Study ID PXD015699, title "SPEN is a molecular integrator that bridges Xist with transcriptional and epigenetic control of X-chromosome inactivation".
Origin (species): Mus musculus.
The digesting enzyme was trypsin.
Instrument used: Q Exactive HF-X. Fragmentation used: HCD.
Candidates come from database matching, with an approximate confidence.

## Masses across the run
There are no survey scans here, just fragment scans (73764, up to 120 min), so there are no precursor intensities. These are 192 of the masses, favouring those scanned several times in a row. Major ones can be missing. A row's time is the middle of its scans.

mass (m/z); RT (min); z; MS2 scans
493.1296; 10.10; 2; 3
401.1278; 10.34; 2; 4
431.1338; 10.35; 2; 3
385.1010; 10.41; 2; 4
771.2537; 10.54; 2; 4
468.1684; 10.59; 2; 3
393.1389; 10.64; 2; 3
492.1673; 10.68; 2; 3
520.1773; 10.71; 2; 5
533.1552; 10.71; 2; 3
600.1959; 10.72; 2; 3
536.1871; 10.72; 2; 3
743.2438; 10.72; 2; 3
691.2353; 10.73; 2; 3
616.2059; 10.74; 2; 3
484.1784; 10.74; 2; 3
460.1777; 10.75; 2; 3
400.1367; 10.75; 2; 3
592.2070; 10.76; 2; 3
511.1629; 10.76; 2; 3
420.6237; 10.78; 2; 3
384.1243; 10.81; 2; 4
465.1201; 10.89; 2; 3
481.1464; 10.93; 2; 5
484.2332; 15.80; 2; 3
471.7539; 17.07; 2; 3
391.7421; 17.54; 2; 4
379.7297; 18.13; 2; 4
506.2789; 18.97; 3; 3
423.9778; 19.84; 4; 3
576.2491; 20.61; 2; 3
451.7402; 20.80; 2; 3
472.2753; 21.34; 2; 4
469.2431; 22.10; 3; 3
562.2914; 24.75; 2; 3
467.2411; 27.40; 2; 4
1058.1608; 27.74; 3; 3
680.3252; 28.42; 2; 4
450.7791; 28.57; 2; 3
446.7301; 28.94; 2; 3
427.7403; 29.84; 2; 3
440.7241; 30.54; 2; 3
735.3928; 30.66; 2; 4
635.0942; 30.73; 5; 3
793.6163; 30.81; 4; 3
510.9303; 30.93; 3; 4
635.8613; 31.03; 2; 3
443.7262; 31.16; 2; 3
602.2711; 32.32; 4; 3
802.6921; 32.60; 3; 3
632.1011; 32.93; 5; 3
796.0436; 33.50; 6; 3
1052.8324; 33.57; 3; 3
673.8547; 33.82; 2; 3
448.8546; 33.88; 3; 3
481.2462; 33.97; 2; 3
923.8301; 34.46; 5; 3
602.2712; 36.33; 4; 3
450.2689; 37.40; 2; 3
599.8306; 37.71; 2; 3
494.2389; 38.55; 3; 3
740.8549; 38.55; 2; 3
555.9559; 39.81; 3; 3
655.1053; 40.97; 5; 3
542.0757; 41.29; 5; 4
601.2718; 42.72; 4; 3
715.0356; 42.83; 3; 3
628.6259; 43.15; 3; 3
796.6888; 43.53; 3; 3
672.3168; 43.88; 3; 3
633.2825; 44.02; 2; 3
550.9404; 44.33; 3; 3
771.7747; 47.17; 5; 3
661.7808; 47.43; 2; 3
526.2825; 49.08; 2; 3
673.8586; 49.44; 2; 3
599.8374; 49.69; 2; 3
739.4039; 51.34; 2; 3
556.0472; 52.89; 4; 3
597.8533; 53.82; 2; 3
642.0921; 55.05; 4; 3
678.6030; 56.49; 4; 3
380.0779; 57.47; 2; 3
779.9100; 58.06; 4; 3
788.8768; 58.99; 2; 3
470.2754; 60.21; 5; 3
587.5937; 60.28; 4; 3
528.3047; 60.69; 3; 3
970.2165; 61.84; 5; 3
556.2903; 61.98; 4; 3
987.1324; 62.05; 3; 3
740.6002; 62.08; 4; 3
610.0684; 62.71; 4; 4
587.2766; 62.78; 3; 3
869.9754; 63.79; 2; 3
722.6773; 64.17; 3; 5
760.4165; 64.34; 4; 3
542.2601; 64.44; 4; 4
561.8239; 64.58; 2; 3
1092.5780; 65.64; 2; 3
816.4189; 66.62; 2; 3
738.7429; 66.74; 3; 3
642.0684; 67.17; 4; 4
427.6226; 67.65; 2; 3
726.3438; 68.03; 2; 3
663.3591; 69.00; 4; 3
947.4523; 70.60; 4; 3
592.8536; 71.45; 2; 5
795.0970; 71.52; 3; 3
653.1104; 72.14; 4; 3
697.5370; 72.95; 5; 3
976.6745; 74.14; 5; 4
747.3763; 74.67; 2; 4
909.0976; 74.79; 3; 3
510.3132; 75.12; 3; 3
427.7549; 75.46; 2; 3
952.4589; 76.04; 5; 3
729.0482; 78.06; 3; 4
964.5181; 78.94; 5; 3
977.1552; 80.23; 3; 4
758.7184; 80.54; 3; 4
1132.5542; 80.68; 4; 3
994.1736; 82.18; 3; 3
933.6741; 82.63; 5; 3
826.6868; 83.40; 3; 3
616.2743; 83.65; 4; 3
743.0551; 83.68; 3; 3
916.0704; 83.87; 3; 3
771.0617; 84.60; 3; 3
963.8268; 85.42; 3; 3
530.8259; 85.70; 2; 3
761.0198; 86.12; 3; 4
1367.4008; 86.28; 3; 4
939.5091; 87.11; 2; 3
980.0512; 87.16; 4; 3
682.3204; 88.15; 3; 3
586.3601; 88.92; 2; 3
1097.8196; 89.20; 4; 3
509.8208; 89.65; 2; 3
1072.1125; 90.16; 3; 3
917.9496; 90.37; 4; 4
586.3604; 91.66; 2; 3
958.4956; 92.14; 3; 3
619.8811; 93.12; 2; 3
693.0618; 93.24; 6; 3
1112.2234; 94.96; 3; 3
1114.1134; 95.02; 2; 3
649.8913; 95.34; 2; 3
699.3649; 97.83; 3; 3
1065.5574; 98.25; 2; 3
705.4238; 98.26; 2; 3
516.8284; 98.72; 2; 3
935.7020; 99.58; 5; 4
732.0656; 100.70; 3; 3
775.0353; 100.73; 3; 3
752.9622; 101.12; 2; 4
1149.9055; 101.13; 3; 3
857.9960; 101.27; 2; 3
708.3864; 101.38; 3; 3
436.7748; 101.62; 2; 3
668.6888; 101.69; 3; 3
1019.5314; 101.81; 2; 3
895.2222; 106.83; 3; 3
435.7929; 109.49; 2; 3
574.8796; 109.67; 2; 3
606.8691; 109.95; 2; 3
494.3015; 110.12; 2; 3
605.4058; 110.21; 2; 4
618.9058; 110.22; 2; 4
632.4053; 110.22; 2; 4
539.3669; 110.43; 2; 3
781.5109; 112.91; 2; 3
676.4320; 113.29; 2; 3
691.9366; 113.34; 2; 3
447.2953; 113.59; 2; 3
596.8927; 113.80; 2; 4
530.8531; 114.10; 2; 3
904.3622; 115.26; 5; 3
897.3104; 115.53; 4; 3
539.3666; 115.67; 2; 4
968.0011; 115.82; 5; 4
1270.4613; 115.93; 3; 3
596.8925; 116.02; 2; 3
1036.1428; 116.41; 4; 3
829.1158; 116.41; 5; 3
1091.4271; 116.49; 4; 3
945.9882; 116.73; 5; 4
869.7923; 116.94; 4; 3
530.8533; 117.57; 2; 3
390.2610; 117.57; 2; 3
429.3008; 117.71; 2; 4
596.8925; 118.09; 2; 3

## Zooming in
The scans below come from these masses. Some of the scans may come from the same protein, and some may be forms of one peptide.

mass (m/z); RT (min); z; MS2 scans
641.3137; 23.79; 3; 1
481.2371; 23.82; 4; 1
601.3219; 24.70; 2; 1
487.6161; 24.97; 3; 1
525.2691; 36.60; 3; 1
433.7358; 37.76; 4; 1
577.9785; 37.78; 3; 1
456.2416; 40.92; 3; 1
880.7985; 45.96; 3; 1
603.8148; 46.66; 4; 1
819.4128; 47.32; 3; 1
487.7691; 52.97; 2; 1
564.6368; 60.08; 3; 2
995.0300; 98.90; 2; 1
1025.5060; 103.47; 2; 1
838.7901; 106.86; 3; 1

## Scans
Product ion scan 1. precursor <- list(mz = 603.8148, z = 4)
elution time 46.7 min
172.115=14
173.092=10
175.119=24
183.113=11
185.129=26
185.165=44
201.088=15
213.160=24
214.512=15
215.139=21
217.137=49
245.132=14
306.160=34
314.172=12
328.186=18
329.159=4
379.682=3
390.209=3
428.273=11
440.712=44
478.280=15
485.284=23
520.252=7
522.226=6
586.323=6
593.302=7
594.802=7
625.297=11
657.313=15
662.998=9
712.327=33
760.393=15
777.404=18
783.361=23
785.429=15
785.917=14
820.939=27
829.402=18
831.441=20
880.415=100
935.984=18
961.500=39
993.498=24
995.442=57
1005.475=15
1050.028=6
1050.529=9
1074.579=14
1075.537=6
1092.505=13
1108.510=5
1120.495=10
Call: IAELDTEANNEKESLVIDRPR
P(correct): 0.99
From: Chromodomain-helicase-DNA-binding protein 6 (Chd6, A3KFM7)
Peak annotations: 175.119 y1; 185.129 b2; 314.172 b3; 428.273 y3; 785.429 y13(2+); 820.939 y14(2+); 829.402 b15(2+); 935.984 y16(2+); 993.498 y17(2+)
Probable co-eluting peptide: VLDPASSDFTR, 2+, precursor 604.30. Ions: 213.160 b2; 328.186 b3; 625.297 y5; 712.327 y6; 783.361 y7; 880.415 y8; 995.442 y9

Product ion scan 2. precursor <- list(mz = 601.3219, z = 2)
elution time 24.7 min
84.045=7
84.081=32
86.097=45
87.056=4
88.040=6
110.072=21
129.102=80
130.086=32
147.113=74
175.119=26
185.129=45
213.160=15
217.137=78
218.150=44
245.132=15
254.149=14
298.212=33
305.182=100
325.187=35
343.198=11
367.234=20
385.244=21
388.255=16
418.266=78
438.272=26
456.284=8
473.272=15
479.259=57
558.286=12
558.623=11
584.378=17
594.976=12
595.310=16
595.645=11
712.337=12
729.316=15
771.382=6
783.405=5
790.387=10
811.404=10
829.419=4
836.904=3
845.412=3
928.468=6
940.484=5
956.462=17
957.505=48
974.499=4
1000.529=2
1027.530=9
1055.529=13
Call: MLPGRTDNAVK
P(correct): 0.90
From: Myb-related protein B (Mybl2, P48972)
Peak annotations: 84.081 K-NH3 immonium; 86.097 L/I immonium; 87.056 N immonium; 88.040 D immonium; 129.102 y1-H2O; 130.086 y1-NH3; 147.113 y1; 217.137 a2; 245.132 b2; 479.259 y9(2+); 771.382 b7; 928.468 a9; 940.484 y9-NH3; 956.462 b9; 957.505 y9; 1027.530 a10; 1055.529 b10

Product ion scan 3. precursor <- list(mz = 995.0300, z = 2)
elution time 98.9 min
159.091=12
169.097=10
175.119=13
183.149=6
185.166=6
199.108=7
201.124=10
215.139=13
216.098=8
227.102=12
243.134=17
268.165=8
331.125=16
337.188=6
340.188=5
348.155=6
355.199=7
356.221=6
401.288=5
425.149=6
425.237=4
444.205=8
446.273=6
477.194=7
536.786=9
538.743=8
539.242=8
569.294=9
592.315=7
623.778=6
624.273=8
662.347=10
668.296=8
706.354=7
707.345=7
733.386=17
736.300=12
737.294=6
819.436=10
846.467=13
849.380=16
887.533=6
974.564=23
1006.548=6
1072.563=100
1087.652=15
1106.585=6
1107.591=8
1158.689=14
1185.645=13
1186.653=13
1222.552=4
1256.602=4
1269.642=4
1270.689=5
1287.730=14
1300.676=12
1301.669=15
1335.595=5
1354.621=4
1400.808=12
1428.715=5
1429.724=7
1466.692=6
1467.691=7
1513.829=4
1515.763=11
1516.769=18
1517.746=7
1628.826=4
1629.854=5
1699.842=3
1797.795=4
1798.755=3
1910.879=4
Call: LLEWFNDPSLRDKVTR
P(correct): 0.45
Close rivals: other [0.55]
From: Rap guanine nucleotide exchange factor 2 (Rapgef2, Q8CHG7), if the peptide is right
Peak annotations: 159.091 W immonium; 175.119 y1; 356.221 b3; 887.533 y7; 974.564 y8; 1186.653 y10; 1300.676 y11; 1301.669 y11+i; 1429.724 y12-H2O

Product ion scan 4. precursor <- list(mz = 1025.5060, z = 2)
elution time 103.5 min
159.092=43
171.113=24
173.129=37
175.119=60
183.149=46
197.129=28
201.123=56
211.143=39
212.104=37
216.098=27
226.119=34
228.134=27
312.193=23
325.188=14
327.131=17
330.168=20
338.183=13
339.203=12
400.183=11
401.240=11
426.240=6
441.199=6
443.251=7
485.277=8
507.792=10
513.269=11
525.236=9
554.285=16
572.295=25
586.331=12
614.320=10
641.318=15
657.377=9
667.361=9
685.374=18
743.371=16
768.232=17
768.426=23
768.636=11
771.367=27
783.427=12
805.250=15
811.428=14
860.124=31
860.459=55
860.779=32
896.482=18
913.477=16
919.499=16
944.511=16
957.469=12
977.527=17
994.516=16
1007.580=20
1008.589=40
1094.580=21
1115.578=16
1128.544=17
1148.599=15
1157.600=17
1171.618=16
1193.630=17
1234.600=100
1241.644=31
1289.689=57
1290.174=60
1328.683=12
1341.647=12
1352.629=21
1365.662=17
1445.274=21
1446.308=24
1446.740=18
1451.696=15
Call: TDLLELMPPSQDFVWMK
P(correct): 0.70
Close rivals: other [0.30]
From: HAUS augmin-like complex subunit 4 (Haus4, Q8BFT2), if the peptide is right
Peak annotations: 159.092 W immonium; 330.168 b3; 443.251 b4; 554.285 b5-H2O; 572.295 b5; 685.374 b6; 913.477 b8; 1234.600 y10

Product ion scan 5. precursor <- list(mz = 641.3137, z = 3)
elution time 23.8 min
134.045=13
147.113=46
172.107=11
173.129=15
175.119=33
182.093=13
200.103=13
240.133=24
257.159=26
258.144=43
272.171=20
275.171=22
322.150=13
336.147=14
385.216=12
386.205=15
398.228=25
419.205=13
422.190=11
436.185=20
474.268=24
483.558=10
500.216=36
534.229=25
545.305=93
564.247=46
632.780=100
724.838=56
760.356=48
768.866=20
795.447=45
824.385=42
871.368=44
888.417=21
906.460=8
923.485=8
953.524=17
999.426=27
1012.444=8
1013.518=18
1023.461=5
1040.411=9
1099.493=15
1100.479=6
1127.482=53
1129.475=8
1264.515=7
Call: DFRDHAEQQHIAAQQK
P(correct): 0.99
From: SOSS complex subunit C (Inip, Q3TXT3)
Peak annotations: 147.113 y1; 172.107 AQ-CO internal; 200.103 AQ internal; 257.159 y2-H2O; 258.144 y2-NH3; 275.171 y2; 336.147 b5(2+); 386.205 y3-NH3; 398.228 y7(2+); 419.205 b3; 436.185 b7(2+); 474.268 y4; 500.216 b8(2+); 534.229 b4; 545.305 y5; 564.247 b9(2+); 632.780 b10(2+); 724.838 b12(2+); 760.356 b13(2+); 795.447 y7; 824.385 b14(2+); 871.368 b7; 888.417 b15(2+); 999.426 b8; 1099.493 a9; 1127.482 b9

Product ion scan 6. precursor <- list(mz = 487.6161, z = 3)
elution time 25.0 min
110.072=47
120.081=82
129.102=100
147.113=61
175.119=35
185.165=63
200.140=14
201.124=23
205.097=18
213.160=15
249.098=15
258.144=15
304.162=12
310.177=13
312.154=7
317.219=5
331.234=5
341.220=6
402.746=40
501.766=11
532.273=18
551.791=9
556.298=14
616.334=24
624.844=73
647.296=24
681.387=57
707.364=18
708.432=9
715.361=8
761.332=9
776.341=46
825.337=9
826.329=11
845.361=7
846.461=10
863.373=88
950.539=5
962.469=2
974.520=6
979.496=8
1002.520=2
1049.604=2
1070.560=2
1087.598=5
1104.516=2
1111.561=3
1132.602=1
Call: VLIRPEVQNHQK
P(correct): 0.99
From: Pleckstrin homology domain containing, family A member 5 (Plekha5, A0A0N4SWD7)
Peak annotations: 110.072 H immonium; 129.102 y1-H2O; 147.113 y1; 185.165 a2; 213.160 b2; 258.144 y2-NH3; 616.334 y10-NH3(2+); 624.844 y10(2+); 681.387 y11(2+); 962.469 y8-NH3; 979.496 y8; 1049.604 b9

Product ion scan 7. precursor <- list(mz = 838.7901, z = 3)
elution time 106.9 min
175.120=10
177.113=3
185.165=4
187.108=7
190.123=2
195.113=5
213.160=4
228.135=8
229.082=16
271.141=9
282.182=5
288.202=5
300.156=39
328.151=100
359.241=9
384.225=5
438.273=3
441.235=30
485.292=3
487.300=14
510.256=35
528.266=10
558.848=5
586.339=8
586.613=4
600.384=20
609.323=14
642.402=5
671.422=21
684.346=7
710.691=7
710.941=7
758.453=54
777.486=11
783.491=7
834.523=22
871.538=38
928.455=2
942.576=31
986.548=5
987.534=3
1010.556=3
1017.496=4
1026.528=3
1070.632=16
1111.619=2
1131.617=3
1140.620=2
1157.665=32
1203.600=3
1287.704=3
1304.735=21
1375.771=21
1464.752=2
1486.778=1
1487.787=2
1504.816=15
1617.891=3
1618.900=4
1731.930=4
Call: [+42.0106]-ADVLSVGVNLEAFSQAISAIQALR
P(correct): 0.99
From: Mediator of RNA polymerase II transcription subunit 27 (Med27, Q9DB40)
Peak annotations: 175.120 y1; 185.165 VL-CO internal; 187.108 SV internal; 213.160 VL internal; 228.135 NL internal; 229.082 b2; 271.141 GVN internal; 288.202 y2; 300.156 a3; 328.151 b3; 359.241 y3; 384.225 GVNL internal; 441.235 b4; 487.300 y4; 510.256 b5-H2O; 528.266 b5; 600.384 y5; 609.323 b6-H2O; 671.422 y6; 758.453 y7; 871.538 y8; 942.576 y9; 1010.556 b10; 1070.632 y10; 1157.665 y11; 1287.704 y12-NH3; 1304.735 y12; 1375.771 y13; 1487.787 y14-NH3; 1504.816 y14; 1617.891 y15; 1618.900 y15+i; 1731.930 y16

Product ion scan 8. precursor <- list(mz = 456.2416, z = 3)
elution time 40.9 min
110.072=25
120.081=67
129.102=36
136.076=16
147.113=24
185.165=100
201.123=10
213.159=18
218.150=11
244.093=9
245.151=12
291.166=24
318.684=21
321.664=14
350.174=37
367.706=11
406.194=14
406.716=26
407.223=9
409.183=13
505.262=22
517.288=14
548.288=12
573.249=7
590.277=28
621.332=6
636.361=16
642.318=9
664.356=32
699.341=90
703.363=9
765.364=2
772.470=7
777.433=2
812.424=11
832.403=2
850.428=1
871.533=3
Call: GGRVFFINEEAK
P(correct): 0.90
From: Pleckstrin homology domain containing, family A member 5 (Plekha5, A0A0N4SWD7)
Peak annotations: 120.081 F immonium; 129.102 y1-H2O; 147.113 y1; 201.123 y2-NH3; 218.150 y2; 517.288 b5; 573.249 y5-NH3; 590.277 y5; 636.361 a6; 664.356 b6; 703.363 y6; 777.433 b7; 850.428 y7

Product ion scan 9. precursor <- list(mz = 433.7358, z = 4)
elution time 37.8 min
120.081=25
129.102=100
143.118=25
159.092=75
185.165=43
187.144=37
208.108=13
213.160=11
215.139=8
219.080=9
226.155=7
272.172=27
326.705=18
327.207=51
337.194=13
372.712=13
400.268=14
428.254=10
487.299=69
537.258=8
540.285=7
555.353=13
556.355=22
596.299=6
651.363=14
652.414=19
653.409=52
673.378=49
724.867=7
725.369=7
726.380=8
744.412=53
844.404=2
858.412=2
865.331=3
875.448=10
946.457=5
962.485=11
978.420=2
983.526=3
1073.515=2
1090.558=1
Call: LGLKETQSMAWSKPR
P(correct): 0.99
From: Mitochondrial import inner membrane translocase subunit Tim23 (Timm23, Q9WTQ8)
Peak annotations: 143.118 a2; 159.092 W immonium; 219.080 SM internal; 226.155 KP internal; 272.172 y2; 337.194 y5(2+); 372.712 y6(2+); 400.268 y3; 428.254 GLKE internal; 487.299 y4; 537.258 y9-NH3(2+); 540.285 y14(3+); 596.299 y10(2+); 673.378 y5; 724.867 y12(2+); 725.369 y12(2+)+i; 744.412 y6; 875.448 y7; 962.485 y8; 1073.515 y9-NH3; 1090.558 y9

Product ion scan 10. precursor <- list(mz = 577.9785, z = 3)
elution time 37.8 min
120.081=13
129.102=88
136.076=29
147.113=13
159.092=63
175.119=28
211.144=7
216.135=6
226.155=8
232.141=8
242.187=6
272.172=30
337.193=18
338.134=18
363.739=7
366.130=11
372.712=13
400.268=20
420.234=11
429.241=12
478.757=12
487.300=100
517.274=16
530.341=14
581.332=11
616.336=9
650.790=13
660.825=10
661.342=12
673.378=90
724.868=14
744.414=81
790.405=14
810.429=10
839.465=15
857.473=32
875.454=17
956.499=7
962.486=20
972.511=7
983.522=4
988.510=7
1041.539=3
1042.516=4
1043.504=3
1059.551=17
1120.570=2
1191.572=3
The same neutral mass as scan 9, in a different charge state and at about the same time. Recurring here: scan 9's y4, y5, y5(2+), y6, y6(2+), y7, y8 and y12(2+).
Call: LGLKETQSMAWSKPR
P(correct): 0.99
From: Mitochondrial import inner membrane translocase subunit Tim23 (Timm23, Q9WTQ8)
Peak annotations: 159.092 W immonium; 175.119 y1; 216.135 SK internal; 226.155 KP internal; 242.187 LK internal; 272.172 y2; 337.193 y5(2+); 372.712 y6(2+); 400.268 y3; 420.234 b8-H2O(2+); 429.241 b8(2+); 487.300 y4; 660.825 y11(2+); 673.378 y5; 724.868 y12(2+); 744.414 y6; 839.465 b8-H2O; 857.473 b8; 875.454 y7; 962.486 y8; 988.510 b9; 1041.539 b10-H2O; 1042.516 b10-NH3; 1059.551 b10

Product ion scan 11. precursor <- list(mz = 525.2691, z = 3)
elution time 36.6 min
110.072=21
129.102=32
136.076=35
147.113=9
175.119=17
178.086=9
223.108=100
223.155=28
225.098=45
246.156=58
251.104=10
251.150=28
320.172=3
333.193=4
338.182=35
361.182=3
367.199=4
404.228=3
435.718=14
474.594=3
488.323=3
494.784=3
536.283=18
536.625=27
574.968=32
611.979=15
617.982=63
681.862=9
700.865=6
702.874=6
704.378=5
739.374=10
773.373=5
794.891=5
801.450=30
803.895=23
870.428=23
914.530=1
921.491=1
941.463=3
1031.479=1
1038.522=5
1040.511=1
Call: SHIPTPAPMTHAWK
P(correct): 0.99
From: Myb-related protein B (Mybl2, P48972)
Peak annotations: 110.072 H immonium; 129.102 y1-H2O; 147.113 y1; 225.098 b2; 320.172 b3-H2O; 333.193 y2; 338.182 b3; 367.199 PTPA internal; 404.228 y3; 435.718 y7(2+); 536.283 b5; 704.378 b7; 773.373 y6; 870.428 y7; 941.463 y8; 1038.522 y9

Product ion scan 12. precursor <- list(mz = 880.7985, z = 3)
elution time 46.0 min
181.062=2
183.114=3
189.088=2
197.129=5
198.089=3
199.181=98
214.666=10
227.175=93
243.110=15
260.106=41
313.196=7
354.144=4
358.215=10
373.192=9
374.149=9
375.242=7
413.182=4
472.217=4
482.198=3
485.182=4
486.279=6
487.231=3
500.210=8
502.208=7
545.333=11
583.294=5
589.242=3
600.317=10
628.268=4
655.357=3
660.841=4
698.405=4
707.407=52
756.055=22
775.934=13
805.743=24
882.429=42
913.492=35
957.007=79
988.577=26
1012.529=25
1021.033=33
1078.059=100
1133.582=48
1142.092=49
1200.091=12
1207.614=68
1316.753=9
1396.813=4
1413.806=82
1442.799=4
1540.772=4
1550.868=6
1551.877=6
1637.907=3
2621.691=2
Call: LLMQNQSSTSHPGASISLSRPSLTK
P(correct): 0.99
From: SOSS complex subunit C (Inip, Q3TXT3)
Peak annotations: 189.088 ST internal; 199.181 a2; 227.175 b2; 243.110 QN internal; 260.106 MQ internal; 358.215 b3; 373.192 LMQ internal; 374.149 MQN internal; 486.279 b4; 487.231 LMQN internal; 502.208 MQNQ internal; 545.333 y5; 583.294 b5-NH3; 600.317 b5; 698.405 y14-H2O(2+); 707.407 y14(2+); 775.934 y15(2+); 913.492 y18(2+); 957.007 y19(2+); 988.577 y9; 1012.529 y20-NH3(2+); 1021.033 y20(2+); 1078.059 y21(2+); 1133.582 y22-NH3(2+); 1142.092 y22(2+); 1207.614 y23(2+); 1316.753 y13; 1413.806 y14; 1550.868 y15; 1551.877 y15+i; 1637.907 y16

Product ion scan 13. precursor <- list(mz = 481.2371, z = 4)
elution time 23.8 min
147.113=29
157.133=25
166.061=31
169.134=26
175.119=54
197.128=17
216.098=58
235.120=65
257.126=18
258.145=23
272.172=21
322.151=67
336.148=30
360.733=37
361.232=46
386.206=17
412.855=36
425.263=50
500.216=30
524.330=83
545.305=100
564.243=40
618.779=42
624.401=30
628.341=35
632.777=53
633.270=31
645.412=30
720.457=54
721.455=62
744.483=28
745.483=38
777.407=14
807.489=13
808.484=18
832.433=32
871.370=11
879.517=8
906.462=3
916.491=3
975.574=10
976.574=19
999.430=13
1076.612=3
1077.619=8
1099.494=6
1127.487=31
Same neutral mass as scan 5, in a different charge state and at about the same time. Shared peaks include scan 5's b7, b8, b8(2+), b9, b9(2+), b10(2+), y1 and y5.
Call: DFRDHAEQQHIAAQQK
P(correct): 0.90
From: SOSS complex subunit C (Inip, Q3TXT3)
Peak annotations: 147.113 y1; 258.145 y2-NH3; 336.148 b5(2+); 386.206 y3-NH3; 500.216 b8(2+); 545.305 y5; 564.243 b9(2+); 632.777 b10(2+); 871.370 b7; 999.430 b8; 1099.494 a9; 1127.487 b9

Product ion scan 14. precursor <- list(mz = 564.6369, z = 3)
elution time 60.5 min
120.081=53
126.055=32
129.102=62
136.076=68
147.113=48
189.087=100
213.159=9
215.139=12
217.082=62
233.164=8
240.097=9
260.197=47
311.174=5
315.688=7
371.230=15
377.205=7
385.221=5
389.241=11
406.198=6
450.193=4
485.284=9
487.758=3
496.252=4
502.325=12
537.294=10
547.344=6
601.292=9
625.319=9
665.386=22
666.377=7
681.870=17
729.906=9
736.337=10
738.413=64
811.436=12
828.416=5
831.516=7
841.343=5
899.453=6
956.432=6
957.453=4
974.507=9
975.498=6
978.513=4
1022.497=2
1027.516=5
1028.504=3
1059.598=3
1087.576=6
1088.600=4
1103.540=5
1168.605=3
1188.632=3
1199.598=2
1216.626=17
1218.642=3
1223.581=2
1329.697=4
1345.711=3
Call: SELDRINAQYLELK
P(correct): 0.99
From: HAUS augmin-like complex subunit 4 (Haus4, Q8BFT2)
Peak annotations: 129.102 y1-H2O; 136.076 Y immonium; 147.113 y1; 189.087 a2; 217.082 b2; 260.197 y2; 371.230 y3-H2O; 385.221 LDR internal; 389.241 y3; 406.198 b7-NH3(2+); 502.325 y4; 601.292 b5; 665.386 y5; 681.870 y11(2+); 729.906 y12-NH3(2+); 738.413 y12(2+); 828.416 b7; 899.453 b8; 978.513 y8; 1027.516 b9; 1345.711 y11-NH3

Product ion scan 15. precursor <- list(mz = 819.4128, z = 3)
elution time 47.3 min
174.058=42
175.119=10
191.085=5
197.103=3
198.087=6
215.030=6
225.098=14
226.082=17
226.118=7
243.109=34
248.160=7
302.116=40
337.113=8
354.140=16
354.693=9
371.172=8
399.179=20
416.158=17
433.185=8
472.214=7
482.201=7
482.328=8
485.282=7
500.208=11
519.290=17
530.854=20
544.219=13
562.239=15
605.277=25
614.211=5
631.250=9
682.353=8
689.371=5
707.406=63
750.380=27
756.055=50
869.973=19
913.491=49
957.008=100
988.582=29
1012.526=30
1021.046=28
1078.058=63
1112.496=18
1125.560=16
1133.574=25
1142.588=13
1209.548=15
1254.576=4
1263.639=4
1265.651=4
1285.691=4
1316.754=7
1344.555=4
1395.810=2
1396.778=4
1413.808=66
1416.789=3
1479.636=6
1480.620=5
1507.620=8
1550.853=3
Relative to scan 12, this peptide measures about 184.16 Da lighter. Recurring here: scan 12's y13, y14, y14(2+), y15, y18(2+), y19(2+), y20(2+) and y21(2+). Shifted by that mass: scan 12's b3 to 174.058 (b1 here), b4 to 302.116 (b2 here), b5 to 416.158 (b3 here).
Call: [+42.0106]-MQNQSSTSHPGASISLSRPSLTK
P(correct): 0.99
From: SOSS complex subunit C (Inip, Q3TXT3)
Peak annotations: 174.058 b1; 197.103 SH-CO internal; 225.098 SH internal; 226.118 PGA internal; 243.109 QN internal; 248.160 y2; 302.116 b2; 416.158 b3; 544.219 b4; 631.250 b5; 707.406 y14(2+); 869.973 y17(2+); 913.491 y18(2+); 957.008 y19(2+); 988.582 y9; 1012.526 y20-NH3(2+); 1021.046 y20(2+); 1078.058 y21(2+); 1133.574 y22-NH3(2+); 1316.754 y13; 1396.778 y14-NH3; 1413.808 y14; 1550.853 y15

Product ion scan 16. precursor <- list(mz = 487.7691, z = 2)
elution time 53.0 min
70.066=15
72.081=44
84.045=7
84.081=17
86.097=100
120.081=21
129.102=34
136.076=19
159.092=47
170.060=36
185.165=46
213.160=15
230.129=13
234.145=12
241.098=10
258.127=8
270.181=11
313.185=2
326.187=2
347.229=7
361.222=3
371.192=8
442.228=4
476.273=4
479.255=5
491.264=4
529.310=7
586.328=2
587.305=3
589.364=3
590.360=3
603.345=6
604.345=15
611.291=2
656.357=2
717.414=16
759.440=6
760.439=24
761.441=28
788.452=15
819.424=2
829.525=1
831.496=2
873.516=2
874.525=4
Call: WALQELSK
P(correct): 0.99
From: HAUS augmin-like complex subunit 4 (Haus4, Q8BFT2)
Peak annotations: 84.045 E-H2O immonium; 84.081 K-NH3 immonium; 86.097 L/I immonium; 129.102 y1-H2O; 159.092 W immonium; 230.129 a2; 234.145 y2; 258.127 b2; 313.185 ALQ internal; 347.229 y3; 371.192 LQE internal; 442.228 ALQE internal; 476.273 y4; 479.255 precursor-NH3(2+); 587.305 y5-NH3; 717.414 y6; 788.452 y7

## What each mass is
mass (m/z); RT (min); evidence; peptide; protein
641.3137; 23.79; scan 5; DFRDHAEQQHIAAQQK; Inip
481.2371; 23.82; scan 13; DFRDHAEQQHIAAQQK; Inip
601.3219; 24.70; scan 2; MLPGRTDNAVK; Mybl2
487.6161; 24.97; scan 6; VLIRPEVQNHQK; Plekha5
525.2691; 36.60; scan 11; SHIPTPAPMTHAWK; Mybl2
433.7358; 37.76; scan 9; LGLKETQSMAWSKPR; Timm23
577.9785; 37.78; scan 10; LGLKETQSMAWSKPR; Timm23
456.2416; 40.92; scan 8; GGRVFFINEEAK; Plekha5
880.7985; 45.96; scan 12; LLMQNQSSTSHPGASISLSRPSLTK; Inip
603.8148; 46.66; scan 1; IAELDTEANNEKESLVIDRPR; Chd6
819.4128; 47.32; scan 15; [+42.0106]-MQNQSSTSHPGASISLSRPSLTK; Inip
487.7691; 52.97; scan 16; WALQELSK; Haus4
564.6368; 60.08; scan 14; SELDRINAQYLELK; Haus4
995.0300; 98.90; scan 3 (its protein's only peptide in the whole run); LLEWFNDPSLRDKVTR (only a guess); Rapgef2, if the peptide is right (rests on one peptide)
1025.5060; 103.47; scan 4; TDLLELMPPSQDFVWMK (uncertain); Haus4, if the peptide is right
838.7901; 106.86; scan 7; [+42.0106]-ADVLSVGVNLEAFSQAISAIQALR; Med27

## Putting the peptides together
- Scans 2 and 11: 2 peptides of Myb-related protein B (Mybl2, P48972). These scans cover residues 163-173 and 655-668 of its 704 residues.
- Scans 5, 12, 13 and 15: 3 peptides of SOSS complex subunit C (Inip, Q3TXT3). These scans cover residues 29-69 of its 104 residues.
- Scans 6 and 8: 2 peptides of Pleckstrin homology domain containing, family A member 5 (Plekha5, A0A0N4SWD7). These scans cover residues 24-35 and 299-310 of its 1000 residues.
- Scans 14 and 16: 2 peptides of HAUS augmin-like complex subunit 4 (Haus4, Q8BFT2). These scans cover residues 258-271 and 353-360 of its 363 residues. Scan 4 may belong here too.